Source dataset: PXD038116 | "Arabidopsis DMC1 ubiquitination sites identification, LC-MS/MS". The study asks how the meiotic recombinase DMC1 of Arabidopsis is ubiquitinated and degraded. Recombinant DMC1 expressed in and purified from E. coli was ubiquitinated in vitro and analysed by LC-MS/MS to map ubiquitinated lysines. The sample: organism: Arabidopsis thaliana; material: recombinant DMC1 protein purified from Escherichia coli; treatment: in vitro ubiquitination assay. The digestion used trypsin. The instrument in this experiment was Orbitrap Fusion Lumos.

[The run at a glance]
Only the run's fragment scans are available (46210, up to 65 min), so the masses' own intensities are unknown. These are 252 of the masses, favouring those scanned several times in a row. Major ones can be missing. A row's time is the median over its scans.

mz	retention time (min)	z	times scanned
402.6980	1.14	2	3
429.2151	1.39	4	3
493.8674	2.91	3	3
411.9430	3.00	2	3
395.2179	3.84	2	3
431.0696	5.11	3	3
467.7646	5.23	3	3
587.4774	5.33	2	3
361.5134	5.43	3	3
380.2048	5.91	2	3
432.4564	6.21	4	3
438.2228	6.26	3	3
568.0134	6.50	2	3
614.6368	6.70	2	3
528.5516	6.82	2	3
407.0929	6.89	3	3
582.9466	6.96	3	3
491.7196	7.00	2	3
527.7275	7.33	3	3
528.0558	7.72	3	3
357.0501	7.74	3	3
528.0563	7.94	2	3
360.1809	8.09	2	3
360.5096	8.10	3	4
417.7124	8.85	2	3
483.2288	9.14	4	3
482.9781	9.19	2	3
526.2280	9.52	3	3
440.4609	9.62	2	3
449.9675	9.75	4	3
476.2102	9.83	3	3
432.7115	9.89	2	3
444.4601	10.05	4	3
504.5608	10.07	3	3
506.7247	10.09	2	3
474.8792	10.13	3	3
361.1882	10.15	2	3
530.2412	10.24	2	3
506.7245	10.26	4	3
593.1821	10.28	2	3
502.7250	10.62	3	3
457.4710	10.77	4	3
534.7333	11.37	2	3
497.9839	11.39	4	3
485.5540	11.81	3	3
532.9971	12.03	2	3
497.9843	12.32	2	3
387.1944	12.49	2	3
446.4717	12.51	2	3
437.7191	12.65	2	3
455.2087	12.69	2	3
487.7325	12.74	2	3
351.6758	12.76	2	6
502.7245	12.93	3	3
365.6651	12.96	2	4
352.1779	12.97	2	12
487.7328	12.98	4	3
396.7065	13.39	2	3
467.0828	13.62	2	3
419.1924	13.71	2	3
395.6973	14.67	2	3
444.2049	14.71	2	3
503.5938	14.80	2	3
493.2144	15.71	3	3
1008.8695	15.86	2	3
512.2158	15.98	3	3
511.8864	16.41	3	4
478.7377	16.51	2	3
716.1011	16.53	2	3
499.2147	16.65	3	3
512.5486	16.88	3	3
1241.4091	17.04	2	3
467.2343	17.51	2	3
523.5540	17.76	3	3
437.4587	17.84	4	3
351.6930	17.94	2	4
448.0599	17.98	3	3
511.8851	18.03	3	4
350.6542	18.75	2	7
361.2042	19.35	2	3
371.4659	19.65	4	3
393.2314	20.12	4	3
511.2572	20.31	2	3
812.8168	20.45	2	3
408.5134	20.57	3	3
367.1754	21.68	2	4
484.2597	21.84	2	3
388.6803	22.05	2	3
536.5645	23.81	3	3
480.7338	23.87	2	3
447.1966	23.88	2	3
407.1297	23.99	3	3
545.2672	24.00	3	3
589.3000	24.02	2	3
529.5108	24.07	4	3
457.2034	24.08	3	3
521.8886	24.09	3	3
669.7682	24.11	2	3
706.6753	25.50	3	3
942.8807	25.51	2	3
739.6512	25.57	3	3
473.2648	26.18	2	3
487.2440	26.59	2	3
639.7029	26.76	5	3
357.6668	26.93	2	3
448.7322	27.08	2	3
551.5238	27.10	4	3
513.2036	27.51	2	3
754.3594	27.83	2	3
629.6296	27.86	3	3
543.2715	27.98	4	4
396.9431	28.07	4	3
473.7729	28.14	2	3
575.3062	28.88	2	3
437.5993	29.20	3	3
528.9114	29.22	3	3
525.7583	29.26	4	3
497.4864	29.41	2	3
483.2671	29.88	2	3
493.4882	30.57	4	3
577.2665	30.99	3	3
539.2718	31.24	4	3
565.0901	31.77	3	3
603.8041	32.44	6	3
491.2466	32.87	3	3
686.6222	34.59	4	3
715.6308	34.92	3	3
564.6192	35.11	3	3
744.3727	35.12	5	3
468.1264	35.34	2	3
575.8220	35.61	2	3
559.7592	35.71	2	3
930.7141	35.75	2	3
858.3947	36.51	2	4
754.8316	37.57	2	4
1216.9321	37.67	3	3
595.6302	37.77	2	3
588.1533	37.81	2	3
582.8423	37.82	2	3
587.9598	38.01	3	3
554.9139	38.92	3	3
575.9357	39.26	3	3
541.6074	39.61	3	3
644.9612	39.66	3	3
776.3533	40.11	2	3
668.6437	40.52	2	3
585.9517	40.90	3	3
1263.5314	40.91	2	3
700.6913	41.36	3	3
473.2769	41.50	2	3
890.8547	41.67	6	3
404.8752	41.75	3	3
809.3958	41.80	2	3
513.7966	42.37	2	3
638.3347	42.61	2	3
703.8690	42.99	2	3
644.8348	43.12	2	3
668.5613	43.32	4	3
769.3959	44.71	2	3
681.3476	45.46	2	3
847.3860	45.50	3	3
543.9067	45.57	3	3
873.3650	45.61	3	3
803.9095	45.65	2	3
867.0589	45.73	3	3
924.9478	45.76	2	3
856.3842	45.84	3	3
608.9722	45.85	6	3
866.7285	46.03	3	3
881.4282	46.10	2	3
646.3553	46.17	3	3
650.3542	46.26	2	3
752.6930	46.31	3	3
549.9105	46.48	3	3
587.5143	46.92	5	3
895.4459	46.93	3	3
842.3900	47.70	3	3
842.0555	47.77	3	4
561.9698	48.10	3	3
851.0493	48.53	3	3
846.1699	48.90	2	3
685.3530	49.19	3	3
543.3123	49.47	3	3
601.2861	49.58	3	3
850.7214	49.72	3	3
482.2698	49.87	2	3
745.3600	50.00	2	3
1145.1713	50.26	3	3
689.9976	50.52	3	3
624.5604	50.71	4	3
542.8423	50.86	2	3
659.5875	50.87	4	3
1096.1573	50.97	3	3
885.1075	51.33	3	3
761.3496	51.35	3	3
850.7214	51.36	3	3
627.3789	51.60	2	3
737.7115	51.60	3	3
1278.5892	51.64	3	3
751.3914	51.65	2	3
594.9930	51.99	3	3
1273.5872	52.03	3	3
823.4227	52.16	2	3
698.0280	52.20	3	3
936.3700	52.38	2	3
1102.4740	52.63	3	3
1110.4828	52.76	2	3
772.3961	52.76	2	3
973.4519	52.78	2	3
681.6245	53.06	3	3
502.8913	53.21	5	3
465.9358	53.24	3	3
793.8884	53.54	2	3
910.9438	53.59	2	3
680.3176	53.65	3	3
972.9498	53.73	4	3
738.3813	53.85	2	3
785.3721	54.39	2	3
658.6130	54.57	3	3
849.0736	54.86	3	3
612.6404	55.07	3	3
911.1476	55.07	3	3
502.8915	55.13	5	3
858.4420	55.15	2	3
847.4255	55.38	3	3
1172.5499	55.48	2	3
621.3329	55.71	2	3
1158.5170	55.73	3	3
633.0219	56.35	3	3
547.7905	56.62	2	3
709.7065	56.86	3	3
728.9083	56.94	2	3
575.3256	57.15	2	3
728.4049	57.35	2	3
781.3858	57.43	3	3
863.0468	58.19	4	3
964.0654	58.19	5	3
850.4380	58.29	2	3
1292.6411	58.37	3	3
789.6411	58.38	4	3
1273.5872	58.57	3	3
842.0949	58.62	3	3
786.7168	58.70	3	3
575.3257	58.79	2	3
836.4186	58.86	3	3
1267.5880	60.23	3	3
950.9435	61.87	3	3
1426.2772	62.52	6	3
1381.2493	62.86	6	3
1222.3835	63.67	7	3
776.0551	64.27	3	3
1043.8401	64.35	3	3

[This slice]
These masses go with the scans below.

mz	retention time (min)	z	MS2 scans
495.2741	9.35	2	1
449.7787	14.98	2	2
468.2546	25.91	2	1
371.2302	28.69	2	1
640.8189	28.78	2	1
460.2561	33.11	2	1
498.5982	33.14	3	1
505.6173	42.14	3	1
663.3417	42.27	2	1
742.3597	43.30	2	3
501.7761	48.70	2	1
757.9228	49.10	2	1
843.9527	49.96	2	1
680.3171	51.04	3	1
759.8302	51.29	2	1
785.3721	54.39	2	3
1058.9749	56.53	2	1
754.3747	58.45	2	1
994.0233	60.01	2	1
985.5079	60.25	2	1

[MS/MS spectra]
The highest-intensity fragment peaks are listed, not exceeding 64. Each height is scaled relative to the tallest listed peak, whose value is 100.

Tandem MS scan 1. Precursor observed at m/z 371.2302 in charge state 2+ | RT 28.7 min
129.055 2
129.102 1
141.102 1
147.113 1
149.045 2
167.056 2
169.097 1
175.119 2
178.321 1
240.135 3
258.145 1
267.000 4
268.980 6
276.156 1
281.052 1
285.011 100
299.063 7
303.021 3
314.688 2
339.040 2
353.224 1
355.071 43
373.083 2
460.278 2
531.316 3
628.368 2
Annotated peaks:
147.113,y(1)+
276.156,y(2)+
460.278,y(4)+
531.316,y(5)+
628.368,y(6)+
314.688,y(6)++
353.224,b(4)+
129.102,y(1)-H2O+
258.145,y(2)-H2O+
Rank 1: LPAALEK
P(correct): 0.90

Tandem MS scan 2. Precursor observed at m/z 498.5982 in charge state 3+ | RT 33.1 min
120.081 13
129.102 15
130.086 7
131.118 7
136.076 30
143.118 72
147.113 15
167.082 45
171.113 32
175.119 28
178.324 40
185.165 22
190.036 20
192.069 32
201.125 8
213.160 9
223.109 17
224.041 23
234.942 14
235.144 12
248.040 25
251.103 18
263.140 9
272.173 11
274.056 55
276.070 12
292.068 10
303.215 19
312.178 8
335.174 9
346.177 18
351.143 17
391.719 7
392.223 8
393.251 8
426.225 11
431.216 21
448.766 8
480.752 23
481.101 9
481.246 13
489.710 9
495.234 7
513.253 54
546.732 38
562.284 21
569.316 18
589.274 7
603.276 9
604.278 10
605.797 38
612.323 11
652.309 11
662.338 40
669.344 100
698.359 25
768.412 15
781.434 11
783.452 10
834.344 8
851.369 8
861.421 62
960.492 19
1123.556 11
Annotated peaks:
175.119,y(1)+
303.215,y(2)+
569.316,y(4)+
698.359,y(5)+
861.421,y(6)+
431.216,y(6)++
960.492,y(7)+
480.752,y(7)++
1123.556,y(8)+
562.284,y(8)++
605.797,y(9)++
662.338,y(10)++
171.113,b(2)+
143.118,a(2)+
136.076,immonium Y
Rank 1: AVLSYVYEHEKR
P(correct): 0.99

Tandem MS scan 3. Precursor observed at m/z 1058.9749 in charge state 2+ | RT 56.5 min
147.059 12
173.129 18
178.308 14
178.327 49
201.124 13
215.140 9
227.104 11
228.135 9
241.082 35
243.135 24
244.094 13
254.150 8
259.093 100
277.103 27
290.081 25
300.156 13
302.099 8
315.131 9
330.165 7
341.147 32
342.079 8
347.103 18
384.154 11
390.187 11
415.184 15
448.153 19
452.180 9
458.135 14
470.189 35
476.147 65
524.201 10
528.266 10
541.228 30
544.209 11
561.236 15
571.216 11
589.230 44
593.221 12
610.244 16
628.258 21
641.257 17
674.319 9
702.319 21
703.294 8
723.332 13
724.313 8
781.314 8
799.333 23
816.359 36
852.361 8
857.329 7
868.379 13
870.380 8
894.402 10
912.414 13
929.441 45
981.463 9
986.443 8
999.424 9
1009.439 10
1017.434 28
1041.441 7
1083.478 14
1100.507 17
Annotated peaks:
277.103,y(2)+
390.187,y(3)+
1017.434,y(9)+
290.081,b(2)+
347.103,b(3)+
476.147,b(4)+
589.230,b(5)+
702.319,b(6)+
816.359,b(7)+
929.441,b(8)+
1100.507,b(10)+
259.093,y(2)-H2O+
999.424,y(9)-H2O+
458.135,b(4)-H2O+
571.216,b(5)-H2O+
799.333,b(7)-NH3+
912.414,b(8)-NH3+
1083.478,b(10)-NH3+
147.059,a(1)+
448.153,a(4)+
561.236,a(5)+
674.319,a(6)+
173.129,internal-SI-CO
201.124,internal-SI
215.140,internal-EI-CO
227.104,internal-PE
228.135,internal-IN
243.135,internal-EI
244.094,internal-EN
300.156,internal-GEI
302.099,internal-DGE
315.131,internal-NEA
330.165,internal-SIE
341.147,internal-NPE
415.184,internal-DGEI
470.189,internal-PENE
541.228,internal-PENEA
628.258,internal-PENEAS
Rank 1: C[Propionamide]DGEIINIGNPENEASIEE
P(correct): 0.99

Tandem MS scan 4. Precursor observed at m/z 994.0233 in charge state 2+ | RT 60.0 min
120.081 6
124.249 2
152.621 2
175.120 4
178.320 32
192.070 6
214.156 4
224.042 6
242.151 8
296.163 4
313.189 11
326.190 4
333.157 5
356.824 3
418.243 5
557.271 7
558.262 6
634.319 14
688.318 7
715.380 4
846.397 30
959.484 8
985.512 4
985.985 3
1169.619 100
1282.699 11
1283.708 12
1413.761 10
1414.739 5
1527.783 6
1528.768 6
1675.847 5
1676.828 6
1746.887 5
Annotated peaks:
175.120,y(1)+
418.243,y(4)+
634.319,y(6)+
846.397,y(8)+
959.484,y(9)+
1169.619,y(11)+
1282.699,y(12)+
1527.783,y(14)+
242.151,b(2)+
313.189,b(3)+
296.163,b(3)-NH3+
557.271,b(5)-NH3+
688.318,b(6)-NH3+
214.156,a(2)+
985.512,precursor-NH3++
333.157,internal-AFN
120.081,immonium F
1283.708,y(12)+ isotope
Rank 1: QLAFNMLPLLPDSEGSVR
P(correct): 0.99

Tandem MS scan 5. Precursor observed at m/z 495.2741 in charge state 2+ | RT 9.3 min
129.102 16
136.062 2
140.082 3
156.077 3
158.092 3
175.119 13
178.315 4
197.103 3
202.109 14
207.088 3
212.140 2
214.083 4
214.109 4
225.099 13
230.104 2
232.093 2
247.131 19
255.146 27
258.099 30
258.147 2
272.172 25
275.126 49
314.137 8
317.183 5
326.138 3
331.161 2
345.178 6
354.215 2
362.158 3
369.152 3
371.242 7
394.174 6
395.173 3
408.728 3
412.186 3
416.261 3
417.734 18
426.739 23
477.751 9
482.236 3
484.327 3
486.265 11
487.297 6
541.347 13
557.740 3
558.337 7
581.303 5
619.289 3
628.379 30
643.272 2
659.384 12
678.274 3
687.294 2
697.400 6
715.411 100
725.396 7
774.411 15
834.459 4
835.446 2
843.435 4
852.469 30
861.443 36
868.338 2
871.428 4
Annotated peaks:
175.119,y(1)+
659.384,y(5)+
774.411,y(6)+
861.443,y(7)+
331.161,b(3)+
158.092,y(1)-NH3+
843.435,y(7)-H2O+
314.137,b(3)-NH3+
486.265,precursor-H2O++
Rank 1: KSDIDKQR
P(correct): 0.95

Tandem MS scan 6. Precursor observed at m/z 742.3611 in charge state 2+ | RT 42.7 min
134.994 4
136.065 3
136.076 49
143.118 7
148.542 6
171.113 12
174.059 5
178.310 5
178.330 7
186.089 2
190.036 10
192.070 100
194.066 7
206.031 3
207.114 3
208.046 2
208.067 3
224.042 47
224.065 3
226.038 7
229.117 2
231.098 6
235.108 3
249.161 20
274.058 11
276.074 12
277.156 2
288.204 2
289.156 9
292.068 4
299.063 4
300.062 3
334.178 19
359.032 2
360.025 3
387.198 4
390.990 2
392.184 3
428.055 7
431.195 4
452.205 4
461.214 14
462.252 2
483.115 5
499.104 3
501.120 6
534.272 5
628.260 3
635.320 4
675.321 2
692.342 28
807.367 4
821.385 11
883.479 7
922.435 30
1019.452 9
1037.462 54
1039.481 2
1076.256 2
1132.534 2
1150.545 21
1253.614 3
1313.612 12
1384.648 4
Annotated peaks:
231.098,y(2)+
387.198,y(3)+
534.272,y(4)+
635.320,y(5)+
692.342,y(6)+
821.385,y(7)+
922.435,y(8)+
1037.462,y(9)+
1150.545,y(10)+
1313.612,y(11)+
1384.648,y(12)+
171.113,b(2)+
334.178,b(3)+
1253.614,b(11)+
675.321,y(6)-NH3+
1019.452,y(9)-H2O+
1132.534,y(10)-H2O+
143.118,a(2)+
207.114,internal-AY-CO
235.108,internal-AY
249.161,internal-YI-CO
277.156,internal-YI
392.184,internal-YID
462.252,internal-GTFR
136.076,immonium Y
Rank 1: VAYIDTEGTFRPD
P(correct): 0.99

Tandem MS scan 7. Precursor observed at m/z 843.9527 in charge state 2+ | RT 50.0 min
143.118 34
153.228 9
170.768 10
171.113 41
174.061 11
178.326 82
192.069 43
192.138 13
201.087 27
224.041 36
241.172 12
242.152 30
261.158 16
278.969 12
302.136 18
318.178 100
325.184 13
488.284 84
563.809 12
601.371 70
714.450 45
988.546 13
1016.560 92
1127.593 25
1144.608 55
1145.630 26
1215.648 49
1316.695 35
Annotated peaks:
261.158,y(3)+
318.178,y(4)+
488.284,y(6)+
601.371,y(7)+
714.450,y(8)+
1016.560,y(11)+
1144.608,y(12)+
1215.648,y(13)+
1316.695,y(14)+
171.113,b(2)+
242.152,b(3)+
1127.593,y(12)-NH3+
143.118,a(2)+
201.087,internal-AE
302.136,internal-AET
Rank 1: GIAETAQC[Propionamide]GAILGIGGGK
P(correct): 0.99

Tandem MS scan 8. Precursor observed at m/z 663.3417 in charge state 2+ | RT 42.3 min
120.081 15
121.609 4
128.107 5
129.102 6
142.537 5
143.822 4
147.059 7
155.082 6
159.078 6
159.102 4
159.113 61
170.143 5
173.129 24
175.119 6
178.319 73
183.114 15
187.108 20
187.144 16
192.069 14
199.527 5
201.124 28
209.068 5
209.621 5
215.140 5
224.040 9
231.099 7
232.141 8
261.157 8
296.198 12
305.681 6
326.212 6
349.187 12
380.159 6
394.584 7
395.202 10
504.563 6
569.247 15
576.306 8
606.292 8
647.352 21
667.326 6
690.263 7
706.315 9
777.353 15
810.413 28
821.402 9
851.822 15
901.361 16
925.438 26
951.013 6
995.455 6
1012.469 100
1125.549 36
Annotated peaks:
175.119,y(1)+
349.187,y(3)+
576.306,y(5)+
647.352,y(6)+
810.413,y(7)+
925.438,y(8)+
1012.469,y(9)+
1125.549,y(10)+
201.124,b(2)+
995.455,y(9)-NH3+
183.114,b(2)-H2O+
296.198,b(3)-H2O+
173.129,a(2)+
187.144,internal-TI-CO
215.140,internal-TI
Rank 1: VTISDYANISSR
P(correct): 0.99

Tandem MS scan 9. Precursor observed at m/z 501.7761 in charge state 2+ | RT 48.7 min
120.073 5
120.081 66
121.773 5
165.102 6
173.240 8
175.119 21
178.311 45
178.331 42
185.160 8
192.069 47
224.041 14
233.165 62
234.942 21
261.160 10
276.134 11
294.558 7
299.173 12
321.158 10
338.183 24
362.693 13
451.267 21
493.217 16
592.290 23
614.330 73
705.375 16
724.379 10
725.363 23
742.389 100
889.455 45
Annotated peaks:
175.119,y(1)+
338.183,y(2)+
451.267,y(3)+
614.330,y(4)+
742.389,y(5)+
889.455,y(6)+
261.160,b(2)+
321.158,y(2)-NH3+
725.363,y(5)-NH3+
233.165,a(2)+
276.134,internal-FQ
120.081,immonium F
Rank 1: LFQYLYR
P(correct): 0.99

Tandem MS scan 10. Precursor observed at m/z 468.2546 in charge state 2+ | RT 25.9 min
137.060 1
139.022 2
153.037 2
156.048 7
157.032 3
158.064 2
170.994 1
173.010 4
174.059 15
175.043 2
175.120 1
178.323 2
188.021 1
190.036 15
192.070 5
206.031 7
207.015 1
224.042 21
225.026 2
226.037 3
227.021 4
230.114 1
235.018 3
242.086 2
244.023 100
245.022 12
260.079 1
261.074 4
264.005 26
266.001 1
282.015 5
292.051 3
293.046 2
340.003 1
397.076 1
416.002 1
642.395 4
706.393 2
Annotated peaks: no ion series assigned
Rank 1: unidentified

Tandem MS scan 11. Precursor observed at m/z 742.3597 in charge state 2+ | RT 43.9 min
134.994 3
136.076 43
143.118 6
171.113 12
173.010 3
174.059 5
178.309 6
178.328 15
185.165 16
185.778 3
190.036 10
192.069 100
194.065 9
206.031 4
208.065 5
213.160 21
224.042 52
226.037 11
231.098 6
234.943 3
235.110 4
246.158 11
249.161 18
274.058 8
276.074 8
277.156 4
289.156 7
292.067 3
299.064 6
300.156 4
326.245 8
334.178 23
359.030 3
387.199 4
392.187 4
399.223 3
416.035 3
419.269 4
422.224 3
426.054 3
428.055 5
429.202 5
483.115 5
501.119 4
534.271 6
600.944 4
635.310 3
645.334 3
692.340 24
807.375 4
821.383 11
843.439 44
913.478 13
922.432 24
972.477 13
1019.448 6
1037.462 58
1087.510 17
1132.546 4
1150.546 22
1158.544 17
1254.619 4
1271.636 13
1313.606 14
Same precursor as scan 6. Shared peaks include scan 6's y(3)+, y(4)+, y(6)+, y(7)+, y(8)+, y(9)+, y(10)+ and y(11)+.
Annotated peaks:
231.098,y(2)+
387.199,y(3)+
534.271,y(4)+
692.340,y(6)+
821.383,y(7)+
922.432,y(8)+
1037.462,y(9)+
1150.546,y(10)+
1313.606,y(11)+
171.113,b(2)+
334.178,b(3)+
1019.448,y(9)-H2O+
645.334,b(6)-H2O+
143.118,a(2)+
136.076,immonium Y
Rank 1: VAYIDTEGTFRPD
P(correct): 0.99

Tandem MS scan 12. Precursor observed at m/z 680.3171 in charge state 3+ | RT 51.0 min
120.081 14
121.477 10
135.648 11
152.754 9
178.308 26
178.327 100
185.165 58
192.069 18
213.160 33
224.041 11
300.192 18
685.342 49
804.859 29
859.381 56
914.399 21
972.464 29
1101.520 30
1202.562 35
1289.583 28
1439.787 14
Annotated peaks:
685.342,y(7)+
859.381,y(8)+
972.464,y(9)+
1101.520,y(10)+
1202.562,y(11)+
1289.583,y(12)+
804.859,y(15)++
213.160,b(2)+
300.192,b(3)+
185.165,a(2)+
120.081,immonium F
Rank 1: VLSMGDFSTELC[Propionamide]GGTHASR
P(correct): 0.99

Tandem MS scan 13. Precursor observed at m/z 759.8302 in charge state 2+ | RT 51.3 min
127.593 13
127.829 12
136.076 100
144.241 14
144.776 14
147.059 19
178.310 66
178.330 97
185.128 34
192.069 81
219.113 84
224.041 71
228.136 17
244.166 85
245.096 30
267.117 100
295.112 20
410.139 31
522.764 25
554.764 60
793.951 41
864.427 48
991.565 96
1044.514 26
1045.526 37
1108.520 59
Annotated peaks: no ion series assigned
Rank 1: unidentified

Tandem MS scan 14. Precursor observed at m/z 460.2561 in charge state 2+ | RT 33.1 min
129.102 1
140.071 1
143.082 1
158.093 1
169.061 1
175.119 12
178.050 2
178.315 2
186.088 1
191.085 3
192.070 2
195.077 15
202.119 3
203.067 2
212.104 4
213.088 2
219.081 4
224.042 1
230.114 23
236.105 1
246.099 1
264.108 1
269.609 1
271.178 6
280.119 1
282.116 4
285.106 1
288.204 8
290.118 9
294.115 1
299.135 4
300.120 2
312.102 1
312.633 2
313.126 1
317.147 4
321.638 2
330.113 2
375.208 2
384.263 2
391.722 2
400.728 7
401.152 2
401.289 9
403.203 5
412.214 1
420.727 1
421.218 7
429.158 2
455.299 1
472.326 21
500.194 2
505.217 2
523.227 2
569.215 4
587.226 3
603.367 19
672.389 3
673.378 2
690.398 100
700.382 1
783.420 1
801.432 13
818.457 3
Annotated peaks:
175.119,y(1)+
288.204,y(2)+
401.289,y(3)+
472.326,y(4)+
603.367,y(5)+
690.398,y(6)+
818.457,y(7)+
230.114,b(2)+
317.147,b(3)+
158.093,y(1)-NH3+
271.178,y(2)-NH3+
384.263,y(3)-NH3+
455.299,y(4)-NH3+
672.389,y(6)-H2O+
673.378,y(6)-NH3+
801.432,y(7)-NH3+
400.728,y(7)-H2O++
212.104,b(2)-H2O+
213.088,b(2)-NH3+
299.135,b(3)-H2O+
300.120,b(3)-NH3+
202.119,a(2)+
191.085,internal-SM-CO
219.081,internal-SM
290.118,internal-SMA
403.203,internal-SMAI
Rank 1: TQSMAIIR
P(correct): 0.99

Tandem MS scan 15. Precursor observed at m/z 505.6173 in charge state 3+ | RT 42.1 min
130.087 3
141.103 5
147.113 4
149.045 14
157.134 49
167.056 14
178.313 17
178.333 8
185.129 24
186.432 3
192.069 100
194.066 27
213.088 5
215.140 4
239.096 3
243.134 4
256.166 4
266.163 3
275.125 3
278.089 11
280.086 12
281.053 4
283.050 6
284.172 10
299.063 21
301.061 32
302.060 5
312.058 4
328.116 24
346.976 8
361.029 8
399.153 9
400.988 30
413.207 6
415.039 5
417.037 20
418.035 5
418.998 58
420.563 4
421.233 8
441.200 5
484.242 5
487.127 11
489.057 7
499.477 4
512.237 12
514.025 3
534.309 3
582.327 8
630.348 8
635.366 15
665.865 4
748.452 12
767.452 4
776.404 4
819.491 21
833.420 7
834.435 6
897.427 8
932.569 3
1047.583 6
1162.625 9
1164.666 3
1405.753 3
Annotated peaks:
147.113,y(1)+
284.172,y(2)+
421.233,y(3)+
534.309,y(4)+
635.366,y(5)+
748.452,y(6)+
819.491,y(7)+
932.569,y(8)+
1047.583,y(9)+
1162.625,y(10)+
630.348,y(11)++
420.563,y(11)+++
665.865,y(12)++
185.129,b(2)+
256.166,b(3)+
130.087,y(1)-NH3+
266.163,y(2)-H2O+
157.134,a(2)+
328.116,internal-PDD
399.153,internal-APDD
441.200,internal-PDDI
512.237,internal-PDDIA
Rank 1: AIAPDDIAITLHHK
P(correct): 0.99

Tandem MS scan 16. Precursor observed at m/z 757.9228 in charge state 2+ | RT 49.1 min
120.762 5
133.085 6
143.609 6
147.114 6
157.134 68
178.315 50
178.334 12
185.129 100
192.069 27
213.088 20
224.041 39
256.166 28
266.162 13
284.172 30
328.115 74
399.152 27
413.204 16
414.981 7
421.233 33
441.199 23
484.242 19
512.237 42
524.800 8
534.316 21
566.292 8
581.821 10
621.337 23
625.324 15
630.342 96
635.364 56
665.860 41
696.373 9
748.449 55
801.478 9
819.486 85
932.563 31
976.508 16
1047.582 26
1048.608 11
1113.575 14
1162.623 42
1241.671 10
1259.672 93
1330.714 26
The same neutral mass as scan 15, in a different charge state, but 7 min later. The peaks in common include that scan's y(4)+, y(5)+, y(6)+, y(7)+, y(8)+, y(10)+, y(11)++ and y(12)++.
Annotated peaks:
147.114,y(1)+
284.172,y(2)+
421.233,y(3)+
534.316,y(4)+
635.364,y(5)+
748.449,y(6)+
819.486,y(7)+
932.563,y(8)+
1162.623,y(10)+
581.821,y(10)++
1259.672,y(11)+
630.342,y(11)++
1330.714,y(12)+
665.860,y(12)++
185.129,b(2)+
256.166,b(3)+
266.162,y(2)-H2O+
801.478,y(7)-H2O+
1241.671,y(11)-H2O+
621.337,y(11)-H2O++
157.134,a(2)+
213.088,internal-PD
328.115,internal-PDD
399.152,internal-APDD
441.199,internal-PDDI
512.237,internal-PDDIA
625.324,internal-PDDIAI
Rank 1: AIAPDDIAITLHHK
P(correct): 0.99

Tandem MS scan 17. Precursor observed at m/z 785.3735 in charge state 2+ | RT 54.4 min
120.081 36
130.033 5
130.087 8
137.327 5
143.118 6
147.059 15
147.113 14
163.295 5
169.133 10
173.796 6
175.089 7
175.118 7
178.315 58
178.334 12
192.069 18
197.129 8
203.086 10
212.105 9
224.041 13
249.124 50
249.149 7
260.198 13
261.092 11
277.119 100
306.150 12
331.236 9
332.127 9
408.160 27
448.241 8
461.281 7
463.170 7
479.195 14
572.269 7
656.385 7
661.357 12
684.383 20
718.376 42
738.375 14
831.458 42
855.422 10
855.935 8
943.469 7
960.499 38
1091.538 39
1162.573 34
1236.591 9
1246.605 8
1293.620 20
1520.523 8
Annotated peaks:
147.113,y(1)+
260.198,y(2)+
331.236,y(3)+
661.357,y(6)+
718.376,y(7)+
831.458,y(8)+
960.499,y(9)+
1091.538,y(10)+
1162.573,y(11)+
1293.620,y(12)+
277.119,b(2)+
408.160,b(3)+
479.195,b(4)+
130.087,y(1)-NH3+
943.469,y(9)-NH3+
249.124,a(2)+
175.089,internal-MA-CO
203.086,internal-MA
261.092,internal-EM
332.127,internal-EMA
463.170,internal-EMAM
120.081,immonium F
Rank 1: FEMAMELGNSEAIK
P(correct): 0.99

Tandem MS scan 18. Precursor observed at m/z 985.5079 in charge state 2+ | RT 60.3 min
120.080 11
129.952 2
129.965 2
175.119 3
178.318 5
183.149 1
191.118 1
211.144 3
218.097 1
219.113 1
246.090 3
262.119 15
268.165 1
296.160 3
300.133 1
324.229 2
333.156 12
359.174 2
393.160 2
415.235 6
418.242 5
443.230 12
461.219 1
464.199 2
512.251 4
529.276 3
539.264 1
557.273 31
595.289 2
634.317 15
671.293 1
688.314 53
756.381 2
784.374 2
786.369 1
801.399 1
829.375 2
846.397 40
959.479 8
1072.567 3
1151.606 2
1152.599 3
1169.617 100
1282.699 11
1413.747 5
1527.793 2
Relative to scan 4, this peptide measures about 17.03 Da lighter. Shared peaks include that scan's y(1)+, y(4)+, y(6)+, y(8)+, y(9)+, y(11)+, y(12)+ and y(14)+. Shifted by that mass: scan 4's b(3)+ to 296.160.
Annotated peaks:
175.119,y(1)+
418.242,y(4)+
634.317,y(6)+
846.397,y(8)+
959.479,y(9)+
1072.567,y(10)+
1169.617,y(11)+
1282.699,y(12)+
1413.747,y(13)+
1527.793,y(14)+
296.160,b(3)+
443.230,b(4)+
557.273,b(5)+
688.314,b(6)+
801.399,b(7)+
529.276,y(5)-H2O+
829.375,y(8)-NH3+
1151.606,y(11)-H2O+
1152.599,y(11)-NH3+
539.264,b(5)-H2O+
671.293,b(6)-NH3+
784.374,b(7)-NH3+
268.165,a(3)+
415.235,a(4)+
183.149,internal-LP-CO
191.118,internal-AF-CO
211.144,internal-LP
218.097,internal-NM-CO
219.113,internal-AF
246.090,internal-NM
262.119,internal-FN
324.229,internal-LPL
333.156,internal-AFN
359.174,internal-NML
393.160,internal-FNM
464.199,internal-AFNM
120.080,immonium F
Rank 1: [Gln->pyro-Glu]-QLAFNMLPLLPDSEGSVR
P(correct): 0.99

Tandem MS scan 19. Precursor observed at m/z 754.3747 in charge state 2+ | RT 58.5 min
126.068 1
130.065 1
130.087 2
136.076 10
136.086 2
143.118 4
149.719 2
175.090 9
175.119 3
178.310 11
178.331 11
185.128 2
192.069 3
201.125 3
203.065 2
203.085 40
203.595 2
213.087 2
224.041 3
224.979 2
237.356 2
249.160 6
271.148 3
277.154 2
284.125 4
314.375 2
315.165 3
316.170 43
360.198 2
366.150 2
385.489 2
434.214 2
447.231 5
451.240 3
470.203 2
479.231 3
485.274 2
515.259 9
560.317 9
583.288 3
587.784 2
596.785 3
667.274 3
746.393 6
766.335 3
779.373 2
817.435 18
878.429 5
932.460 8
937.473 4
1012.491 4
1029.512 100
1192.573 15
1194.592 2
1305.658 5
Annotated peaks:
175.119,y(1)+
360.198,y(3)+
447.231,y(4)+
560.317,y(5)+
746.393,y(6)+
817.435,y(7)+
932.460,y(8)+
1029.512,y(9)+
515.259,y(9)++
1192.573,y(10)+
596.785,y(10)++
1305.658,y(11)+
203.085,b(2)+
316.170,b(3)+
479.231,b(4)+
1012.491,y(9)-NH3+
587.784,y(10)-H2O++
175.090,a(2)+
451.240,a(4)+
185.128,internal-AL
201.125,internal-LS
213.087,internal-PD
249.160,internal-LY-CO
277.154,internal-LY
284.125,internal-PDA
470.203,internal-PDAW
583.288,internal-PDAWL
136.076,immonium Y
Rank 1: MALYPDAWLSGQR
P(correct): 0.99

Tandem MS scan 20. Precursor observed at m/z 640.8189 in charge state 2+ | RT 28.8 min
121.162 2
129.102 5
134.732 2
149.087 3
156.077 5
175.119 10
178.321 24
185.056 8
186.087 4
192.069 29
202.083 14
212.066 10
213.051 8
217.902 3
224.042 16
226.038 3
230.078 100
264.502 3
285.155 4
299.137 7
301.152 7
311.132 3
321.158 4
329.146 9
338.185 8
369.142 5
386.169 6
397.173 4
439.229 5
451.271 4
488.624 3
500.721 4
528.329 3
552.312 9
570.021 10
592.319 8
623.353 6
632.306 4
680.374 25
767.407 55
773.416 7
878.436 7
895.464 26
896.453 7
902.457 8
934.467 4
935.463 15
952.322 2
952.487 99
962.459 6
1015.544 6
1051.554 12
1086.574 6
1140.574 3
Annotated peaks:
175.119,y(1)+
338.185,y(2)+
451.271,y(3)+
552.312,y(4)+
623.353,y(5)+
680.374,y(6)+
767.407,y(7)+
895.464,y(8)+
952.487,y(9)+
1051.554,y(10)+
230.078,b(2)+
329.146,b(3)+
386.169,b(4)+
321.158,y(2)-NH3+
878.436,y(8)-NH3+
439.229,y(8)-H2O++
934.467,y(9)-H2O+
935.463,y(9)-NH3+
212.066,b(2)-H2O+
213.051,b(2)-NH3+
311.132,b(3)-H2O+
369.142,b(4)-NH3+
202.083,a(2)+
301.152,a(3)+
632.306,precursor-NH3++
186.087,internal-GQ
285.155,internal-VGQ
Rank 1: DNVGQSGATIYR
P(correct): 0.99

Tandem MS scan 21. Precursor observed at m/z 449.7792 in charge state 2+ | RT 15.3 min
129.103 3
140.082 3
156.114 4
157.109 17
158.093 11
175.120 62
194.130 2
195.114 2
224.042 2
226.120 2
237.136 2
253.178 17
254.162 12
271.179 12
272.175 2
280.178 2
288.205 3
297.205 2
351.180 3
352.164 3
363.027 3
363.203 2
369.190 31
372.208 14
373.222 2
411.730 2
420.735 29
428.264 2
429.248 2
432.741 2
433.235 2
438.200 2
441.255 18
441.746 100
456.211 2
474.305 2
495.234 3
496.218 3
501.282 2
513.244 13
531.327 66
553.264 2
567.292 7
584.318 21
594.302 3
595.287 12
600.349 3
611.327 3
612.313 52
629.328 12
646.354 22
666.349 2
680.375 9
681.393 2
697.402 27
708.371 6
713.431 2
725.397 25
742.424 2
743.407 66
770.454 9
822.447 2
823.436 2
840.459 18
Annotated peaks:
175.120,y(1)+
373.222,y(3)+
501.282,y(4)+
600.349,y(5)+
713.431,y(6)+
770.454,y(7)+
157.109,y(1)-H2O+
158.093,y(1)-NH3+
Rank 1: KGLVQPTR
P(correct): 0.85

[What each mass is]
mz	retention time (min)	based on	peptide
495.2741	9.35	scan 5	KSDIDKQR
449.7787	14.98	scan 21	KGLVQPTR
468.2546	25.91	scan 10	not assigned
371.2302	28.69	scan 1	LPAALEK
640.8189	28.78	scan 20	DNVGQSGATIYR
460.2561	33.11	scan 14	TQSMAIIR
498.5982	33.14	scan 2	AVLSYVYEHEKR
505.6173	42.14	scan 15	AIAPDDIAITLHHK
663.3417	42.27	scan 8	VTISDYANISSR
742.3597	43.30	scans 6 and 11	VAYIDTEGTFRPD
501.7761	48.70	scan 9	LFQYLYR
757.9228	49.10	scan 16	AIAPDDIAITLHHK
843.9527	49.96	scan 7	GIAETAQC[Propionamide]GAILGIGGGK
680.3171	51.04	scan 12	VLSMGDFSTELC[Propionamide]GGTHASR
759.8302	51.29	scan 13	not assigned
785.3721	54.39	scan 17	FEMAMELGNSEAIK
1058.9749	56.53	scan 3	C[Propionamide]DGEIINIGNPENEASIEE
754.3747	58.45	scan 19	MALYPDAWLSGQR
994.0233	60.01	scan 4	QLAFNMLPLLPDSEGSVR
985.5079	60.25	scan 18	[Gln->pyro-Glu]-QLAFNMLPLLPDSEGSVR